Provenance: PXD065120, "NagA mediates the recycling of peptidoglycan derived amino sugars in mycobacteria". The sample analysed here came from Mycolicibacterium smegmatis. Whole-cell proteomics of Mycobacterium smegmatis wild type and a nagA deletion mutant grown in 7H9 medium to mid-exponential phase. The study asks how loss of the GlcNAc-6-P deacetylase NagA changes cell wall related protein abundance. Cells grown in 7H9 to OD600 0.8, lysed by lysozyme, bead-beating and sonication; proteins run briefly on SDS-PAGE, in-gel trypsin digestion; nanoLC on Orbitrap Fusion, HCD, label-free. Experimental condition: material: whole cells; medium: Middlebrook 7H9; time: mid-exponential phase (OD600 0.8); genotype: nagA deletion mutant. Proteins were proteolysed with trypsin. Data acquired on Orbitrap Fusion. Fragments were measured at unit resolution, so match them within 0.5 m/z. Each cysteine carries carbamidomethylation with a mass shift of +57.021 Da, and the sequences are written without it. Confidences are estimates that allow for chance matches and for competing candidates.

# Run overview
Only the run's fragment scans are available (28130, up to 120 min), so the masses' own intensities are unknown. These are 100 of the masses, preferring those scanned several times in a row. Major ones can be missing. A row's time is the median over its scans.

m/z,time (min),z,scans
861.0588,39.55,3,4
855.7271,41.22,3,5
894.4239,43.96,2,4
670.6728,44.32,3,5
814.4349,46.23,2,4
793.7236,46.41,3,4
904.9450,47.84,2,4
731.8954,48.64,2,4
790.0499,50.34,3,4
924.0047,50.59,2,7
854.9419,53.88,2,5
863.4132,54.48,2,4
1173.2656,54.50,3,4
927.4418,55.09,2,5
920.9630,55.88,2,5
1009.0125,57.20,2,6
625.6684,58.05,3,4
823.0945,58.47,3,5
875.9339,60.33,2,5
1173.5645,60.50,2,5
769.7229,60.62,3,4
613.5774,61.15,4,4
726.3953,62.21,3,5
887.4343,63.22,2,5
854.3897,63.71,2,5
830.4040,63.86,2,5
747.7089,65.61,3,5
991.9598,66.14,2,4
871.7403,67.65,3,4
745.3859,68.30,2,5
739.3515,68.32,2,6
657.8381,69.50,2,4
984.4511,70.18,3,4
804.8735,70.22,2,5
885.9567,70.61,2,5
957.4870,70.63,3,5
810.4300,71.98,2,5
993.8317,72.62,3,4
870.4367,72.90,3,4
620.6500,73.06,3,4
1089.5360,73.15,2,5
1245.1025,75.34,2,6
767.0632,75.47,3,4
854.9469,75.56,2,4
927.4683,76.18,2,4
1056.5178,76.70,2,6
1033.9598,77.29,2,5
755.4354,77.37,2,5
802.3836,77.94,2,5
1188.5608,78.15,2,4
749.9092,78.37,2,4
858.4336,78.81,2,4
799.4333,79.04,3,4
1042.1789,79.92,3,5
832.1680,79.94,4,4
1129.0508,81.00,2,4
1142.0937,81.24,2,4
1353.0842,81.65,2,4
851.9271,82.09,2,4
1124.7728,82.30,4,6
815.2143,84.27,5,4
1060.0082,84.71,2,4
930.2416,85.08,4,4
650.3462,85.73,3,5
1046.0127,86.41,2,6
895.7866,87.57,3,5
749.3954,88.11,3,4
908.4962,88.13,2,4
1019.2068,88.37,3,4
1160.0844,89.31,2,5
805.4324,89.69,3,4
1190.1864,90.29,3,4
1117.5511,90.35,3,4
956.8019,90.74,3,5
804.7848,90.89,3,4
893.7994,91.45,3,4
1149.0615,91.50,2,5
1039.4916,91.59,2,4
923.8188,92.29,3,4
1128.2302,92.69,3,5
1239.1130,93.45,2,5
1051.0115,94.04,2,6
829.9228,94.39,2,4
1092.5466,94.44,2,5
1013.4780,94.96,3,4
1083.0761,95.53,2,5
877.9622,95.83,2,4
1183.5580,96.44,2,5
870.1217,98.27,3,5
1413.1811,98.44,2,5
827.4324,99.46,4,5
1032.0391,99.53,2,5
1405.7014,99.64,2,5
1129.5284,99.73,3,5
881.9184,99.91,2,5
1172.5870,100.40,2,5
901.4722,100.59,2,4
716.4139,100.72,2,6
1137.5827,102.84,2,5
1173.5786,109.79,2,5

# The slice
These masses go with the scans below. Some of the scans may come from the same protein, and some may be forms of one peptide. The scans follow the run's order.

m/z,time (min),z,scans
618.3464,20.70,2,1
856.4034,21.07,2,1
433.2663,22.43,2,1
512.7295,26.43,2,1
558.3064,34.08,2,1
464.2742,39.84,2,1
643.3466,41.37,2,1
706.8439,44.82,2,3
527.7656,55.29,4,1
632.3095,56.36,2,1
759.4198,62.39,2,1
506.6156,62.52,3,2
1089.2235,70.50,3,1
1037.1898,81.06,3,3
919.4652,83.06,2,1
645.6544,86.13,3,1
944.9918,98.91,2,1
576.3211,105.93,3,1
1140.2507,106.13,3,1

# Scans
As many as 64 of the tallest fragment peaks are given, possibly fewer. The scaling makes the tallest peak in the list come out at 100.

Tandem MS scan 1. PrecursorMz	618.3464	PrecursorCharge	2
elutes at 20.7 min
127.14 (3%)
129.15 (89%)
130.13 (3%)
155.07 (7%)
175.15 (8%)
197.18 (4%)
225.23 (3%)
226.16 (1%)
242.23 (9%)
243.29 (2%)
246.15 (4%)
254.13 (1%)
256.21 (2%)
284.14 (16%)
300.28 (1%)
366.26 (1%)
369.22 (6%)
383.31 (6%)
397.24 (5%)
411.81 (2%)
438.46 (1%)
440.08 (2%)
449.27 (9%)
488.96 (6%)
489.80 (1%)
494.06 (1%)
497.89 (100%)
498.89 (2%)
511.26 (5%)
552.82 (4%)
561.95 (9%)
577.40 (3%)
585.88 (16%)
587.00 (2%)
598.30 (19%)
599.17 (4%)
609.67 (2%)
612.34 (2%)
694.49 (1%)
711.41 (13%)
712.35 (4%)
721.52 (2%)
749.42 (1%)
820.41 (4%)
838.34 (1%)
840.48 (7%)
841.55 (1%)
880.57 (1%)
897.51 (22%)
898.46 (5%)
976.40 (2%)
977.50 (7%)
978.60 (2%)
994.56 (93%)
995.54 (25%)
Labelled peaks:
175.15	y1
225.23	b2-NH3
242.23	b2
246.15	y2
383.31	y3
449.27	y8++
497.89	y9++
511.26	y4
552.82	y10-H2O++
561.95	y10++
598.30	y5
599.17	y5 M+1
711.41	y6
712.35	y6 M+1
840.48	y7
841.55	y7 M+1
897.51	y8
898.46	y8 M+1
977.50	y9-NH3
978.60	y9-NH3 M+1
994.56	y9
995.54	y9 M+1
Assignment: LKPGEISQHAR (99%)

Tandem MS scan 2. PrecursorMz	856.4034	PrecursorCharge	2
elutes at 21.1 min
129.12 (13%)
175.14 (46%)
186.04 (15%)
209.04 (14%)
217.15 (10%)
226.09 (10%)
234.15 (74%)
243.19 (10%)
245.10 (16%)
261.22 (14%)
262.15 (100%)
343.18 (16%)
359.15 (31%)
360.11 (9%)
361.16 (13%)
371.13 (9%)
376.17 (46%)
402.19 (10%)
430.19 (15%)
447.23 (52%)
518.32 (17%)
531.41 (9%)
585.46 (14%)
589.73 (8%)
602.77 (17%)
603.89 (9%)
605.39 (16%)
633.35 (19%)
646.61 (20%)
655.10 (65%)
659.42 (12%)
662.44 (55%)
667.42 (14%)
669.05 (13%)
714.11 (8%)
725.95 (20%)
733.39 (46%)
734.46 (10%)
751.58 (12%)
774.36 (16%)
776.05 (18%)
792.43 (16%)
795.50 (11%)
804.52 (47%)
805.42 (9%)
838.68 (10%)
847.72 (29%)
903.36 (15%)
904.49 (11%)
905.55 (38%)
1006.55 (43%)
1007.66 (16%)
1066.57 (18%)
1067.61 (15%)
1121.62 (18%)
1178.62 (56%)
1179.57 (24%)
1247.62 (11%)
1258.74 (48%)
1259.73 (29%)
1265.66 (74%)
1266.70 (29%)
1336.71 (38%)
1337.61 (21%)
Labelled peaks:
175.14	y1
234.15	a2
245.10	b2-NH3
262.15	b2
343.18	y3-NH3
359.15	b3-NH3
360.11	b3-NH3 M+1
376.17	b3
430.19	b4-NH3
447.23	b4
518.32	y5
605.39	y6
633.35	y14++
662.44	y7
669.05	y15++
725.95	y16++
733.39	y8
734.46	y8 M+1
804.52	y9
805.42	y9 M+1
847.72	precursor-H2O++
905.55	y10
1006.55	y11
1007.66	y11 M+1
1121.62	y12
1178.62	y13
1179.57	y13 M+1
1247.62	y14-H2O
1265.66	y14
1266.70	y14 M+1
1336.71	y15
1337.61	y15 M+1
Assignment: NFNASGDTTAAGSGTGKR (99%)

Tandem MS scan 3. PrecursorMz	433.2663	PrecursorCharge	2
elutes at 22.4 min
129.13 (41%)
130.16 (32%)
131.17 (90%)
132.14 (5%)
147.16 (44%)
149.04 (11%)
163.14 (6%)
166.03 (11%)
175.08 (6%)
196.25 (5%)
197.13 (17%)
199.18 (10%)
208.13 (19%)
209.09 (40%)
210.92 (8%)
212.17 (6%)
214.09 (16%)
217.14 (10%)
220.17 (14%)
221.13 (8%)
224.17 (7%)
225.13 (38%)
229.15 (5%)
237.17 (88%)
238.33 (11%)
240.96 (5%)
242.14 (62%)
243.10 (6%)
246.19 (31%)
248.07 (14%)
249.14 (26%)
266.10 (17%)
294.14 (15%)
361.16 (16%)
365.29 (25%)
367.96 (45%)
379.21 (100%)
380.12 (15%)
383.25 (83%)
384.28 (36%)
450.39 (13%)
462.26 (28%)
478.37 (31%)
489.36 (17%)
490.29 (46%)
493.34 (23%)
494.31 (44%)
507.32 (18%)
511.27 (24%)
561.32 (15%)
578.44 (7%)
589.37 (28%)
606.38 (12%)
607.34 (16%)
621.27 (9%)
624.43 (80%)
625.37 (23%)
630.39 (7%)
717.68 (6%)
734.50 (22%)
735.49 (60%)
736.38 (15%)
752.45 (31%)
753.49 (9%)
Labelled peaks:
129.13	y1-H2O
147.16	y1
214.09	a2
224.17	b2-H2O
225.13	b2-NH3
229.15	y2-NH3
242.14	b2
246.19	y2
365.29	y3-H2O
383.25	y3
511.27	y4
607.34	y5-NH3
624.43	y5
625.37	y5 M+1
752.45	y6
753.49	y6 M+1
Assignment: IQLQHVK (99%)

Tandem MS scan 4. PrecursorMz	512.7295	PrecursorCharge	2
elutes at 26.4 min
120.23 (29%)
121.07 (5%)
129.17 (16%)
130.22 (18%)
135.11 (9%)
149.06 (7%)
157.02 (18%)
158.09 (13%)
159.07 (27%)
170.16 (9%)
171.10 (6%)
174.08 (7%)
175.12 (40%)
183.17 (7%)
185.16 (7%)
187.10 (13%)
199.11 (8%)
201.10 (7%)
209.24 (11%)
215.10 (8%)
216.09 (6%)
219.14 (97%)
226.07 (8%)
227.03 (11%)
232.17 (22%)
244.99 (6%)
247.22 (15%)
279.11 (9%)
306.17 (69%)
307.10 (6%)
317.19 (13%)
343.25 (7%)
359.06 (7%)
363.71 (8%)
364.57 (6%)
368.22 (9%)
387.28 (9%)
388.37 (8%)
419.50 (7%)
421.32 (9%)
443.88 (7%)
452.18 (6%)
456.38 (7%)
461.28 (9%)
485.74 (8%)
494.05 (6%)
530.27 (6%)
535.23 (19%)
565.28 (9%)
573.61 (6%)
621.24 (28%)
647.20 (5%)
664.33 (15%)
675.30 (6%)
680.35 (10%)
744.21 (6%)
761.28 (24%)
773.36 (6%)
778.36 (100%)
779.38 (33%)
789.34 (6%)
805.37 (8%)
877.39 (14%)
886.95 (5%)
Labelled peaks:
157.02	y1-H2O
175.12	y1
219.14	a2
247.22	b2
306.17	y2
343.25	b3-H2O
421.32	y3
535.23	y4
647.20	y5-NH3
664.33	y5
761.28	y6-NH3
778.36	y6
779.38	y6 M+1
877.39	y7
Assignment: FVNENDMR (99%)

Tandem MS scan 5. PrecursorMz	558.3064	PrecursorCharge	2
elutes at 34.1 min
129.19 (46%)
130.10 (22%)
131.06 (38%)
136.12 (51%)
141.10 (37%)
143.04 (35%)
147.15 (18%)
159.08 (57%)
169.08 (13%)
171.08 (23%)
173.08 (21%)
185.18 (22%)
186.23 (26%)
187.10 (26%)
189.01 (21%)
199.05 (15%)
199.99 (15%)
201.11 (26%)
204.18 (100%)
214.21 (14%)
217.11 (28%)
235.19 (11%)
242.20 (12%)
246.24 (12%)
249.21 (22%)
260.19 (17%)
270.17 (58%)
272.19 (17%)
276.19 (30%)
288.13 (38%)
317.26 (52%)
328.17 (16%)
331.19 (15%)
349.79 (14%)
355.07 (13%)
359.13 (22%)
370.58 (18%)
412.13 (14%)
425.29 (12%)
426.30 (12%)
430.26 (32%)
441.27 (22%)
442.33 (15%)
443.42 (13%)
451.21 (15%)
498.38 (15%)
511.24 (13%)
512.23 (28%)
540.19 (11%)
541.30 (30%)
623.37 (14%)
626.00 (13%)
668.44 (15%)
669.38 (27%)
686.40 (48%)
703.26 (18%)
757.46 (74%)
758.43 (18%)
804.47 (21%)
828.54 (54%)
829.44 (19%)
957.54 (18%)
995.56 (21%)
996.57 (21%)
Labelled peaks:
129.19	y1-H2O
131.06	a2
141.10	b2-H2O
147.15	y1
159.08	b2
186.23	y2-H2O
187.10	y2-NH3
204.18	y2
260.19	a3
270.17	b3-H2O
288.13	b3
317.26	y3
331.19	a4
359.13	b4
412.13	b5-H2O
430.26	b5 or y4
540.19	b6-H2O
669.38	y6-NH3 or b7-NH3
686.40	y6
757.46	y7
758.43	y7 M+1
828.54	y8
829.44	y8 M+1
957.54	y9
Assignment: ASEAAQQLLGK (99%)

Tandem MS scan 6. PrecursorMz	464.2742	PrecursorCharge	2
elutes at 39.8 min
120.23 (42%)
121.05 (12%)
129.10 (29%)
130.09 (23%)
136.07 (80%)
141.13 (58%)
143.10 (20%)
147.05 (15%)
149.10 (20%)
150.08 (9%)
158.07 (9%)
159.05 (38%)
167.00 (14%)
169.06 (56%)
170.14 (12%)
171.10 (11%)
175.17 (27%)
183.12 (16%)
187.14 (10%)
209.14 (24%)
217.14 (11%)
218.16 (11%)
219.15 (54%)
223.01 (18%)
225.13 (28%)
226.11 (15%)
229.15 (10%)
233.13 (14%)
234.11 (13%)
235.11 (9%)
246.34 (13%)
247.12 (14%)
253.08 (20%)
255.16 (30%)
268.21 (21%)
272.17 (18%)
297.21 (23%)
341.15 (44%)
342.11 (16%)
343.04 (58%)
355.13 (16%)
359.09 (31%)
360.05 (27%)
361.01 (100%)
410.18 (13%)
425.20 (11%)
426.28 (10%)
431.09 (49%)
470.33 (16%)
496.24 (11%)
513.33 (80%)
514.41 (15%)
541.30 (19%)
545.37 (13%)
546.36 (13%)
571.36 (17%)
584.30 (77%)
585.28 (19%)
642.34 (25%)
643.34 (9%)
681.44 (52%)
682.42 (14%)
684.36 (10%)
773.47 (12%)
Labelled peaks:
158.07	y1-NH3
175.17	y1
219.15	a2
229.15	b2-H2O
247.12	b2
255.16	y2-NH3
272.17	y2
341.15	y7++
513.33	y5
514.41	y5 M+1
584.30	y6
585.28	y6 M+1
681.44	y7
682.42	y7 M+1
Assignment: FVPAGAIPR (98%)

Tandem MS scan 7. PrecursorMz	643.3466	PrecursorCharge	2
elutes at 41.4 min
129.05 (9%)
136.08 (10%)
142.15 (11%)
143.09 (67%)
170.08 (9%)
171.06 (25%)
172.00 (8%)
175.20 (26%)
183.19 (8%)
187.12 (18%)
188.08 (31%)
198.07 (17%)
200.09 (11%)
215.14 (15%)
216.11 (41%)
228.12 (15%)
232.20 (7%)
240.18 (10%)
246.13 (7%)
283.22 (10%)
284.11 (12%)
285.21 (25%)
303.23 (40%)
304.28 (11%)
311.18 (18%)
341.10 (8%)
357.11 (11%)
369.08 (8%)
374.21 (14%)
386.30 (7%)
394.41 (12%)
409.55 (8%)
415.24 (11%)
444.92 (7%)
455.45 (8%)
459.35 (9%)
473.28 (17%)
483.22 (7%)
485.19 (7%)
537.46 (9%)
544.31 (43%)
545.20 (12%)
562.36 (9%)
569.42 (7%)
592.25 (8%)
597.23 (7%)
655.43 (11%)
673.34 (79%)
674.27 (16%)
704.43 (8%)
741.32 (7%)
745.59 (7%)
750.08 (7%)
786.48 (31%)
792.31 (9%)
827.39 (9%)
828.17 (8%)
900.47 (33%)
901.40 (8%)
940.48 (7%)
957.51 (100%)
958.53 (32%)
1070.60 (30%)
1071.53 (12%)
Labelled peaks:
175.20	y1
188.08	a2
198.07	b2-H2O
216.11	b2
228.12	y2-H2O
246.13	y2
311.18	b3-H2O
357.11	y3-NH3
374.21	y3
386.30	b4
473.28	y4
483.22	b5-NH3
544.31	y5
545.20	y5 M+1
673.34	y6
674.27	y6 M+1
786.48	y7
900.47	y8
901.40	y8 M+1
940.48	y9-NH3
957.51	y9
958.53	y9 M+1
1070.60	y10
1071.53	y10 M+1
Assignment: NTLGNIEAVQAR (99%)

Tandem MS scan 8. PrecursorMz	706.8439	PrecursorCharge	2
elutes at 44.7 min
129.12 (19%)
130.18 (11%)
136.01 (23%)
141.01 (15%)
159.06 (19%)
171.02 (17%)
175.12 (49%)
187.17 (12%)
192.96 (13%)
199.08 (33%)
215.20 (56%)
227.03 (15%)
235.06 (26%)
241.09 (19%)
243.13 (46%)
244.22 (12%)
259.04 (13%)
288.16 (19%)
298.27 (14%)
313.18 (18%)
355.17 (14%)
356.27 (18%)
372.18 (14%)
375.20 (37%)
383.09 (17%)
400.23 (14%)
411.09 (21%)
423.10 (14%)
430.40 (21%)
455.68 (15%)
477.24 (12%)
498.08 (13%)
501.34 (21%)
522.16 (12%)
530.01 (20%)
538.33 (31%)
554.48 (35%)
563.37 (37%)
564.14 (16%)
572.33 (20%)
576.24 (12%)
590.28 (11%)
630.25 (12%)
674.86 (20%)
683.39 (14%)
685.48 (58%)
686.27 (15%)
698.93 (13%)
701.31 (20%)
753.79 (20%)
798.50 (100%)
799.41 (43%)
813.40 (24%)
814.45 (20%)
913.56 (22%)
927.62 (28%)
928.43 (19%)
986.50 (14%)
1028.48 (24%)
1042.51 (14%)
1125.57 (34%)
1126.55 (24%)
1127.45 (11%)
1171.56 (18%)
Labelled peaks:
136.01	Y immonium
141.01	b2-H2O
159.06	b2
175.12	y1
288.16	b3
375.20	y3
538.33	y4
554.48	y9-H2O++
563.37	y9++
685.48	y5
813.40	y6
927.62	y7
928.43	y7 M+1
1028.48	y8
1125.57	y9
1126.55	y9 M+1
Assignment: ASEPTNQFYLSR (99%)

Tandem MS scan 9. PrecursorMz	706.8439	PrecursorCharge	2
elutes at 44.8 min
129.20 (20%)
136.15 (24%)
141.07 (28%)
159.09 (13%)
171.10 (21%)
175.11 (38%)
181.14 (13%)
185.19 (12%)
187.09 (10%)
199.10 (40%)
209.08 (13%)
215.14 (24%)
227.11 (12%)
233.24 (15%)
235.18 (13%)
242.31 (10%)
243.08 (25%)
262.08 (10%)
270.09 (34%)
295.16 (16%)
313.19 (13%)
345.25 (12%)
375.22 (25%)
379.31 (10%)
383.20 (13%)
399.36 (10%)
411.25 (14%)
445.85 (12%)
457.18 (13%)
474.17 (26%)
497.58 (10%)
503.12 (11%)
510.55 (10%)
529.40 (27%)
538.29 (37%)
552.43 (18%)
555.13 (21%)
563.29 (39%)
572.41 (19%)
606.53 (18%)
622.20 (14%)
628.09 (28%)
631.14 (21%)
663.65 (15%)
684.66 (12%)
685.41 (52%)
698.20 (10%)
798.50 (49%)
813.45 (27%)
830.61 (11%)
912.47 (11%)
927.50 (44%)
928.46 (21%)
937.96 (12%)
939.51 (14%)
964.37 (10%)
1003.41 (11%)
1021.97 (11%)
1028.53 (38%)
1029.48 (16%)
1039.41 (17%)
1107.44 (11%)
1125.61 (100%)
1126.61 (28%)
Same precursor as scan 8 and at about the same time. The peaks in common include scan 8's y3, y4, y5, y6, y7, y8, y9 and y9++.
Labelled peaks:
136.15	Y immonium
141.07	b2-H2O
159.09	b2
175.11	y1
262.08	y2
270.09	b3-H2O
375.22	y3
538.29	y4
563.29	y9++
685.41	y5
813.45	y6
927.50	y7
928.46	y7 M+1
1028.53	y8
1029.48	y8 M+1
1125.61	y9
1126.61	y9 M+1
Assignment: ASEPTNQFYLSR (99%)

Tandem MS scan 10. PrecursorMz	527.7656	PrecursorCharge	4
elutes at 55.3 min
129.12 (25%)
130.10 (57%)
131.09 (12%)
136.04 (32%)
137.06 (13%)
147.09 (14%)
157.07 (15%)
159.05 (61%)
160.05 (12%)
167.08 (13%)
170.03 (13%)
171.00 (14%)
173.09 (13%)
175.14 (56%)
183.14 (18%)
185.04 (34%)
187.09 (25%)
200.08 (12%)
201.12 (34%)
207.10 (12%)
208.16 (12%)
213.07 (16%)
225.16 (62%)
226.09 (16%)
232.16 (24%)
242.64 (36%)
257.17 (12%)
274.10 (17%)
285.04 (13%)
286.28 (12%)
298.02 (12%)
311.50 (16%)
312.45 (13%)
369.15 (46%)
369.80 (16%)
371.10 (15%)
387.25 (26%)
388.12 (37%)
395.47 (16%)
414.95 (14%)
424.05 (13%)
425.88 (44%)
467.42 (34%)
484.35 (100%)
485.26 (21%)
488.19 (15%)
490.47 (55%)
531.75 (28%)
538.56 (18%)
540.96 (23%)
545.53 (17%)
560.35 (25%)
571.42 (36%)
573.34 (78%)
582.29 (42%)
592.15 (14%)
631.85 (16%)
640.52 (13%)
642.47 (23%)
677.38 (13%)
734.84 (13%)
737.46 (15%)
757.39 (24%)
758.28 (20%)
Labelled peaks:
136.04	Y immonium
175.14	y1
207.10	b2-H2O
225.16	b2
242.64	y4++
257.17	y2-NH3
274.10	y2
369.15	b6++
387.25	y3
388.12	b3
425.88	b7++
484.35	y4
490.47	b8++
540.96	b9++
571.42	y5
582.29	b10-H2O++
642.47	y6
757.39	y7
Assignment: SHYPHDIETTVADASPLVR (99%)

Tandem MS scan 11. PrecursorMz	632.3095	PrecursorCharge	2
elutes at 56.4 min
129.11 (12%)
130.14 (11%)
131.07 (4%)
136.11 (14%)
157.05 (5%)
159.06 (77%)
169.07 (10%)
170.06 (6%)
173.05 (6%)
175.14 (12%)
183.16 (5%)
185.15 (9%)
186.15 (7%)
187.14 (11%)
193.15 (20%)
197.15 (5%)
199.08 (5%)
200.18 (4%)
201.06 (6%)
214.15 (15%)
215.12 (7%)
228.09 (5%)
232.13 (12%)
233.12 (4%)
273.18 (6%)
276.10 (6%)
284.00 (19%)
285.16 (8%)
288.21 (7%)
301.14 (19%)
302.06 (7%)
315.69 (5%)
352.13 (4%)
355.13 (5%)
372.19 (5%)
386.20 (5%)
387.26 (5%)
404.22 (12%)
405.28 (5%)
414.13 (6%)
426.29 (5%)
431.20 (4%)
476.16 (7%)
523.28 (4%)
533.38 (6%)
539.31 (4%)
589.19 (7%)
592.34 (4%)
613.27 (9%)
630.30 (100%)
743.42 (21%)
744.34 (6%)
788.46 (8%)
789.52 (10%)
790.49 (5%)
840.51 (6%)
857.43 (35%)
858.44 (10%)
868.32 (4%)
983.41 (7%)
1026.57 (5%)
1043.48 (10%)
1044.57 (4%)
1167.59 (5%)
Labelled peaks:
136.11	Y immonium
157.05	y1-H2O
159.06	W immonium
175.14	y1
193.15	a2
276.10	y2
315.69	y5++
372.19	y6++
386.20	y3-H2O
387.26	y3-NH3
404.22	y3
533.38	y4
613.27	y5-NH3
630.30	y5
743.42	y6
744.34	y6 M+1
840.51	y7-NH3
857.43	y7
858.44	y7 M+1
1026.57	y8-NH3
1043.48	y8
1044.57	y8 M+1
Assignment: GYWNLPEQTR (99%)

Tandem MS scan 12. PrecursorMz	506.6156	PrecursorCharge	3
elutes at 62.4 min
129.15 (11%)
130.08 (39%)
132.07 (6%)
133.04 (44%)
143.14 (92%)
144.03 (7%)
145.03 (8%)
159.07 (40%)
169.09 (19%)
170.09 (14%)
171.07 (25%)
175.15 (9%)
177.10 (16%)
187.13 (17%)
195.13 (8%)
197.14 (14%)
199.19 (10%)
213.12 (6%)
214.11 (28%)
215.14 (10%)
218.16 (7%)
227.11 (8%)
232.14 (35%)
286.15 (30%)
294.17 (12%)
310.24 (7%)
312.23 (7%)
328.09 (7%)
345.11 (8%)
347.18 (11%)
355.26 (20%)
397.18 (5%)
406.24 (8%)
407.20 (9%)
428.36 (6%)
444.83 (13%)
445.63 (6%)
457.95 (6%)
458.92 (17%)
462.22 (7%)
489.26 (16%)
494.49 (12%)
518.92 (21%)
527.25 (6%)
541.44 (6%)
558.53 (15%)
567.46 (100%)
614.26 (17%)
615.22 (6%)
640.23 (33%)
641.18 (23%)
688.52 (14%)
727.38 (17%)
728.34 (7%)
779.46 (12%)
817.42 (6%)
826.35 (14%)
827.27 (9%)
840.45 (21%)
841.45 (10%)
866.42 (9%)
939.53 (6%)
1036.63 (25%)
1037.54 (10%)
Labelled peaks:
129.15	y1-H2O
130.08	y1-NH3
143.14	a2
171.07	b2
218.16	y2
286.15	b3
355.26	y3
518.92	y10++
527.25	y5
558.53	y11-H2O++
567.46	y11++
614.26	y6
615.22	y6 M+1
727.38	y7
728.34	y7 M+1
840.45	y8
841.45	y8 M+1
939.53	y9
1036.63	y10
1037.54	y10 M+1
Assignment: GLDVPPVLLSGDHAK (99%)

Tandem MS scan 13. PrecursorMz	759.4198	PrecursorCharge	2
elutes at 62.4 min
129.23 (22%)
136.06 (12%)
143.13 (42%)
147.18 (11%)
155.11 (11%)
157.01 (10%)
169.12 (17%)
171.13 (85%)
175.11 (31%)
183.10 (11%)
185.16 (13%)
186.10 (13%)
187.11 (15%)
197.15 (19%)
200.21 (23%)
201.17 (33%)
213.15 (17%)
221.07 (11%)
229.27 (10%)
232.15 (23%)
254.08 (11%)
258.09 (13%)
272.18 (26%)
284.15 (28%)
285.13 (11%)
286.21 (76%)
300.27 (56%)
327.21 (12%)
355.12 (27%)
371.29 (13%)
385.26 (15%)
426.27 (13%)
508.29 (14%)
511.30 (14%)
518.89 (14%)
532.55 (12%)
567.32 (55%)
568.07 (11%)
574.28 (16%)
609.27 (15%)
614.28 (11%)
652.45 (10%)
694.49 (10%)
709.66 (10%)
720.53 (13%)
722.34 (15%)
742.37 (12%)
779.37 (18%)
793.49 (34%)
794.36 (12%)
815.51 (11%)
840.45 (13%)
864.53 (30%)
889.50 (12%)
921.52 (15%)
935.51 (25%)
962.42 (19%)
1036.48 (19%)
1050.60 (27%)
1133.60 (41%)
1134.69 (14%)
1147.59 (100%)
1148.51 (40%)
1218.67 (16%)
Same neutral mass as scan 12, at another charge and at about the same time. Recurring here: that scan's b2, b3, y3, y6, y8, y10, y10++ and y11++.
Labelled peaks:
143.13	a2
147.18	y1
171.13	b2
200.21	y2-H2O
258.09	a3
286.21	b3
355.12	y3
385.26	b4
518.89	y10++
567.32	y11++
614.28	y6
840.45	y8
921.52	y9-H2O
1036.48	y10
1133.60	y11
1134.69	y11 M+1
Assignment: GLDVPPVLLSGDHAK (99%)

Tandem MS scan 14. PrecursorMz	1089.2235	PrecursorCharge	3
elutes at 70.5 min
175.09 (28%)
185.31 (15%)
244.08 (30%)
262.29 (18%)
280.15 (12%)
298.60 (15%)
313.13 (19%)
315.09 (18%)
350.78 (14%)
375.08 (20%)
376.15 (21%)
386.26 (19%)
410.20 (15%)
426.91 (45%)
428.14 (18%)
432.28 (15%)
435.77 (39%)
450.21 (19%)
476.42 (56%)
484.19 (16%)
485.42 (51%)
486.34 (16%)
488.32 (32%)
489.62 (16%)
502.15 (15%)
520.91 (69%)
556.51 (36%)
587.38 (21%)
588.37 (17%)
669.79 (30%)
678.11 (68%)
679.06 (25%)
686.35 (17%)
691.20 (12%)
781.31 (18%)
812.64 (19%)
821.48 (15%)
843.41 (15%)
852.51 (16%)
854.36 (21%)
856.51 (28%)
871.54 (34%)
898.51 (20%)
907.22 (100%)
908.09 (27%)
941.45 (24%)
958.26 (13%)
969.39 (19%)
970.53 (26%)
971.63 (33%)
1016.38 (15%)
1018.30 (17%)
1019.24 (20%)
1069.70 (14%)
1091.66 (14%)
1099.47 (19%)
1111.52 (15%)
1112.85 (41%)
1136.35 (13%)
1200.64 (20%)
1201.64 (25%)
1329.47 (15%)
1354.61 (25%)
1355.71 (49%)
Labelled peaks:
175.09	y1
375.08	y3
432.28	b4-H2O
435.77	b8++
450.21	b4
485.42	b9++
488.32	y4
520.91	b10++
556.51	b11++
587.38	y5
678.11	b13++
686.35	y6
852.51	b8-H2O
856.51	y8
907.22	y18++
941.45	b19++ or a9
969.39	b9 or b20++
971.63	y9
1018.30	y30+++
1099.47	y10
1111.52	b11
1200.64	y11
1354.61	b13
Assignment: RGHVTAFTVAAQDVPGASDGQTQDGLVVIAER (99%)

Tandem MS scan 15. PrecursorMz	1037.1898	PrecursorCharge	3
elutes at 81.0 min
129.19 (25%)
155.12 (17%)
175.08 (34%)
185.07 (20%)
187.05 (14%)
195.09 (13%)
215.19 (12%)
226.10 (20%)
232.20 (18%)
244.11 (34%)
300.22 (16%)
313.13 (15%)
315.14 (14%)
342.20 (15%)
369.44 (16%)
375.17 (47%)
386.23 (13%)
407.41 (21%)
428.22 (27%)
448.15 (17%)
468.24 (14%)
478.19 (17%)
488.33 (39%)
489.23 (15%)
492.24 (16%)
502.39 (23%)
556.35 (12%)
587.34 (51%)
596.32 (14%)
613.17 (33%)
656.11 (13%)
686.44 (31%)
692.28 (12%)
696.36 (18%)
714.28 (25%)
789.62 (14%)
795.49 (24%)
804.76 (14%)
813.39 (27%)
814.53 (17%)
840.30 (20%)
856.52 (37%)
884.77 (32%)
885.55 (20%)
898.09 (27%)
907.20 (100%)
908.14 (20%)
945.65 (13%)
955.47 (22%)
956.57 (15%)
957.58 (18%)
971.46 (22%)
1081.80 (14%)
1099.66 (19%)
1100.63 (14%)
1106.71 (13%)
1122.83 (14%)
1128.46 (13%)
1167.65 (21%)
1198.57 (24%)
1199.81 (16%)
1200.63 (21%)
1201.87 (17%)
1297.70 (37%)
Relative to scan 14, the neutral mass is about 156.10 Da lighter. The peaks in common include that scan's y4, y5, y6, y8, y9, y10, y11 and y18++. Moved by the same mass, divided by the ion's charge: scan 14's b9++ to 407.41 (b8++ here), b11++ to 478.19 (b10++ here).
Labelled peaks:
175.08	y1
195.09	b2
375.17	y3
407.41	b8++
448.15	b5-H2O
478.19	b10++
488.33	y4
489.23	y4 M+1
587.34	y5
613.17	b6
686.44	y6
696.36	b7-H2O
714.28	b7
795.49	b8-H2O
813.39	b8
814.53	b8 M+1
856.52	y8
898.09	y18-H2O++
907.20	y18++
955.47	b10 or b20++
971.46	y9
1099.66	y10
1100.63	y10 M+1
1198.57	b12 or y24++
1200.63	y11
1297.70	b13
Assignment: GHVTAFTVAAQDVPGASDGQTQDGLVVIAER (99%)

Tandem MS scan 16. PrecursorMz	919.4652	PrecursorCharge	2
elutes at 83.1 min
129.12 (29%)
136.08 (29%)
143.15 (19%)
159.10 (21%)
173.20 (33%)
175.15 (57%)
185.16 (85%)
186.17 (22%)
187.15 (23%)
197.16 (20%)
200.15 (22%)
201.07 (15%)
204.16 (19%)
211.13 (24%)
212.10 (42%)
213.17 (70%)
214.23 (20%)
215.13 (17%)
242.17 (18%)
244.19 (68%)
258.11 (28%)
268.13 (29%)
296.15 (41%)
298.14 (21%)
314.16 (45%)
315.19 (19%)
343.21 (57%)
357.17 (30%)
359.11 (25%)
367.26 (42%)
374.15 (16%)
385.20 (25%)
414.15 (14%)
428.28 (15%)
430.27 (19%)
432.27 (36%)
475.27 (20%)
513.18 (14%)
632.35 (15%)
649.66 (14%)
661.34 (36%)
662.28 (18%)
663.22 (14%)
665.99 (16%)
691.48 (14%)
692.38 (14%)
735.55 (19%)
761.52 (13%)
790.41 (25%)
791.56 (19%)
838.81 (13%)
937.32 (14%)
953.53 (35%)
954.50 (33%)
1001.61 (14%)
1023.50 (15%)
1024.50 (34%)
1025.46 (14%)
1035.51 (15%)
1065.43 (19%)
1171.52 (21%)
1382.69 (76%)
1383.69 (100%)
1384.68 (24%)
Labelled peaks:
136.08	Y immonium
159.10	W immonium
175.15	y1
185.16	a2
213.17	b2
296.15	b3-H2O
314.16	b3
357.17	y3-NH3 or a4
367.26	b4-H2O
374.15	y3
385.20	b4
428.28	a5
475.27	y4
661.34	y5
662.28	y5 M+1
790.41	y6
953.53	y7
1024.50	y8
1025.46	y8 M+1
1171.52	y9
1382.69	y11
Assignment: VITAAPNFAYEWTAQR (99%)

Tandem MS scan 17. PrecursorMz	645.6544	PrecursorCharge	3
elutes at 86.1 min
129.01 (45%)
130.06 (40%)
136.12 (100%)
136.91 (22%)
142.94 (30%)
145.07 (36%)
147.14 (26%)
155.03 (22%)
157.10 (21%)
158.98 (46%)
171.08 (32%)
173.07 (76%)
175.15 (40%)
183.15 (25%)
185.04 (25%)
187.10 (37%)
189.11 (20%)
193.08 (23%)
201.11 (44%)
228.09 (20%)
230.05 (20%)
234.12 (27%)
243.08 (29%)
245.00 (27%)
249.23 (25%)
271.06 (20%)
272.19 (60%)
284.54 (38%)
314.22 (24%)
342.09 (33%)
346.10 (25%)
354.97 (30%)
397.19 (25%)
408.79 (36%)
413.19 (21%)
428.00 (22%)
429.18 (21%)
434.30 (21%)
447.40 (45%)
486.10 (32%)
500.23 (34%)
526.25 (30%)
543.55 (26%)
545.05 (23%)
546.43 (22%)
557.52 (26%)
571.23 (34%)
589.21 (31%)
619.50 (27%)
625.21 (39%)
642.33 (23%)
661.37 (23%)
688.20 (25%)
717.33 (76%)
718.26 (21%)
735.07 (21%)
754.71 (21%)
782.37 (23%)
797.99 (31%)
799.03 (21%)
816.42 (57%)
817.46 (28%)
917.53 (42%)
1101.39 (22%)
Labelled peaks:
145.07	a2
147.14	y1
155.03	b2-H2O
173.07	b2
234.12	y2
408.79	y9++ or b8++
447.40	y5
571.23	b6-H2O
589.21	b6
688.20	b7
717.33	y8
718.26	y8 M+1
816.42	y9
817.46	y9 M+1
917.53	y10 or y19++
Assignment: TATDEAVQMATVAAQAAASK (99%)

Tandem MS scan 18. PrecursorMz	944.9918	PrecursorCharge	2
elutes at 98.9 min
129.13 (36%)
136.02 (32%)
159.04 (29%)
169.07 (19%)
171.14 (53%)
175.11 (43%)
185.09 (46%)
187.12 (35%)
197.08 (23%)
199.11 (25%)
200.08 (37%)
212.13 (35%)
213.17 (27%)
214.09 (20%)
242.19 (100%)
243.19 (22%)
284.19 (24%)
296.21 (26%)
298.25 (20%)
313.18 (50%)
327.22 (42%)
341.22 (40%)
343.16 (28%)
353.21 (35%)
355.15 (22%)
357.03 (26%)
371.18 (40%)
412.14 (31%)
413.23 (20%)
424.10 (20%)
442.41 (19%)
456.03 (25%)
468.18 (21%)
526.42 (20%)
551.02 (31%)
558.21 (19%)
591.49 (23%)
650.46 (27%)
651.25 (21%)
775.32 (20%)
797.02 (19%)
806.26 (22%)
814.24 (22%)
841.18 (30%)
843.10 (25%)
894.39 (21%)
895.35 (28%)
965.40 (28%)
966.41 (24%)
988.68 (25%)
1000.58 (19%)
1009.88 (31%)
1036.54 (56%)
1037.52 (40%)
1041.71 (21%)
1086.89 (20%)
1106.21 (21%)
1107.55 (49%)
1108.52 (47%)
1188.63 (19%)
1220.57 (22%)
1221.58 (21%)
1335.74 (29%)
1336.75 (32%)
Labelled peaks:
136.02	Y immonium
171.14	b2
175.11	y1
242.19	b3
327.22	a4
355.15	b4
371.18	y4-NH3
526.42	a6
650.46	y6
894.39	y8
965.40	y9
1036.54	y10
1037.52	y10 M+1
1107.55	y11
1220.57	y12
1221.58	y12 M+1
1335.74	y13
Assignment: VAALQADLAAAEDVYAAAR (99%)

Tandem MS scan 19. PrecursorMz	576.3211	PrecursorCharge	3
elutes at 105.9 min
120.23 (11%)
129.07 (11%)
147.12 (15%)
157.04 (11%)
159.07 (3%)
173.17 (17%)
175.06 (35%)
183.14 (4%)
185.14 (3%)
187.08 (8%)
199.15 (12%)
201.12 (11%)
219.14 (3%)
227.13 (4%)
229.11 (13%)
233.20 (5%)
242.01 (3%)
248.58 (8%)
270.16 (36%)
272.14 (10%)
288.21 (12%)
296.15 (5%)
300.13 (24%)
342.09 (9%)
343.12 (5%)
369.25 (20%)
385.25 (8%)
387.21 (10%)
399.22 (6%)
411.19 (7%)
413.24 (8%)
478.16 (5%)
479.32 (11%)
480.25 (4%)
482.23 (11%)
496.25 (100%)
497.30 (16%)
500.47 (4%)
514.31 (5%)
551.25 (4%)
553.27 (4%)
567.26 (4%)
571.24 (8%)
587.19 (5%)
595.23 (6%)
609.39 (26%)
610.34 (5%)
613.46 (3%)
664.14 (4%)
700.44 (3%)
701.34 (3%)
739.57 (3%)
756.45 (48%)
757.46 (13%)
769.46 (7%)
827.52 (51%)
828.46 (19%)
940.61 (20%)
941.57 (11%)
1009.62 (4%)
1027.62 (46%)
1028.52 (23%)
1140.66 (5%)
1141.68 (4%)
Labelled peaks:
120.23	F immonium
147.12	a2
175.06	b2 or y1
201.12	b4++
248.58	y4++
270.16	b3-H2O
288.21	b3
385.25	b8-H2O++
399.22	y3
479.32	y4-NH3
480.25	y4-NH3 M+1
496.25	y4
497.30	y4 M+1
514.31	y9++
609.39	y5
610.34	y5 M+1
664.14	y12++
700.44	b7
756.45	y6
757.46	y6 M+1
769.46	b8-H2O
827.52	y7
828.46	y7 M+1
940.61	y8
941.57	y8 M+1
1009.62	y9-H2O
1027.62	y9
1028.52	y9 M+1
1140.66	y10
1141.68	y10 M+1
Assignment: SSLLDAISLAFLPSHR (99%)

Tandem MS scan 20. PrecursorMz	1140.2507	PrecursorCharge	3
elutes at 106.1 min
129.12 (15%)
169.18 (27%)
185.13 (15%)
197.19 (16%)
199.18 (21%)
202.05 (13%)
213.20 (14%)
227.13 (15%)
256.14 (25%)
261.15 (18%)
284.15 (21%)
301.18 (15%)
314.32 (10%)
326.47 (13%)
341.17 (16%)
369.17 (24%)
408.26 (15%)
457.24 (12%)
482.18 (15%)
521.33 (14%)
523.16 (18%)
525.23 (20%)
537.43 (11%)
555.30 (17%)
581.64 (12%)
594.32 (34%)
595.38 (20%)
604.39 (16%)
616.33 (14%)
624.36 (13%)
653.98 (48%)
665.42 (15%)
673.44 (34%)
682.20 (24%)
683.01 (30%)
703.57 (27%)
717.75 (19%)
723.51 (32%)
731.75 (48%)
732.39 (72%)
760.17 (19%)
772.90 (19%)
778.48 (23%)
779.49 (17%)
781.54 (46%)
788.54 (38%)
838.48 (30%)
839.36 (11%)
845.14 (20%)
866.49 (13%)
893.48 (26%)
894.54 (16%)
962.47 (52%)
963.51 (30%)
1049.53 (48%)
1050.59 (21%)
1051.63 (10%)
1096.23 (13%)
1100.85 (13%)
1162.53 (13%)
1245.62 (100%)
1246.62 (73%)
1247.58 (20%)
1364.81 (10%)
Labelled peaks:
129.12	a2 or y1-H2O
261.15	y2
408.26	y3
523.16	y4
525.23	b10++ or y10++
594.32	y5
731.75	b14++ or y14++
760.17	y15++
778.48	y7
781.54	b15++
962.47	y9
963.51	y9 M+1
1049.53	y10
1050.59	y10 M+1
1162.53	b11
1245.62	y12
1246.62	y12 M+1
Assignment: GVPEHGDEIDLSNVVLIIGSEPVSPSAIADFNK (90%)

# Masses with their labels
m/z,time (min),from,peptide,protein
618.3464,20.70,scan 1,LKPGEISQHAR,Nuclease (I7G300)
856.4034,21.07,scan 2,NFNASGDTTAAGSGTGKR,Nuclease (I7G300)
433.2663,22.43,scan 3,IQLQHVK,Nuclease (I7G300)
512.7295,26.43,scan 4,FVNENDMR,Nuclease (I7G300)
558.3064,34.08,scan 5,ASEAAQQLLGK,Nuclease (I7G300)
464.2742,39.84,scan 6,FVPAGAIPR,Acyl-AMP synthetase (I7G1Y7)
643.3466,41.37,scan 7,NTLGNIEAVQAR,Nuclease (I7G300)
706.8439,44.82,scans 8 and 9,ASEPTNQFYLSR,Nuclease (I7G300)
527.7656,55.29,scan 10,SHYPHDIETTVADASPLVR,Acyl-AMP synthetase (I7G1Y7)
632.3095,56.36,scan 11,GYWNLPEQTR,Acyl-AMP synthetase (I7G1Y7)
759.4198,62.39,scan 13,GLDVPPVLLSGDHAK,trmD
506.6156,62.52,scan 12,GLDVPPVLLSGDHAK,trmD
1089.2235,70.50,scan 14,RGHVTAFTVAAQDVPGASDGQTQDGLVVIAER,Acyl-AMP synthetase (I7G1Y7)
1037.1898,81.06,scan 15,GHVTAFTVAAQDVPGASDGQTQDGLVVIAER,Acyl-AMP synthetase (I7G1Y7)
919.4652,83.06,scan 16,VITAAPNFAYEWTAQR,Acyl-AMP synthetase (I7G1Y7)
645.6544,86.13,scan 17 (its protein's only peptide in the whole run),TATDEAVQMATVAAQAAASK,rsfS (rests on one peptide)
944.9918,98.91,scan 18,VAALQADLAAAEDVYAAAR,Nuclease (I7G300)
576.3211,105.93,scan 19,SSLLDAISLAFLPSHR,Nuclease (I7G300)
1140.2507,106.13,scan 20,GVPEHGDEIDLSNVVLIIGSEPVSPSAIADFNK,Acyl-AMP synthetase (I7G1Y7)

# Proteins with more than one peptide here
- Scans 1, 2, 3, 4, 5, 7, 8, 9, 18 and 19: 9 peptides of Nuclease (MSMEI_0363, I7G300). These scans cover residues 2-13, 46-61, 63-80, 198-208, 261-272, 513-520, 523-529, 621-639 and 743-753 of its 1118 residues.
- Scans 6, 10, 11, 14, 15, 16 and 20: 7 peptides of Acyl-AMP synthetase (MSMEI_3384, I7G1Y7). These scans cover residues 289-337, 440-449, 505-555 and 588-596 of its 619 residues.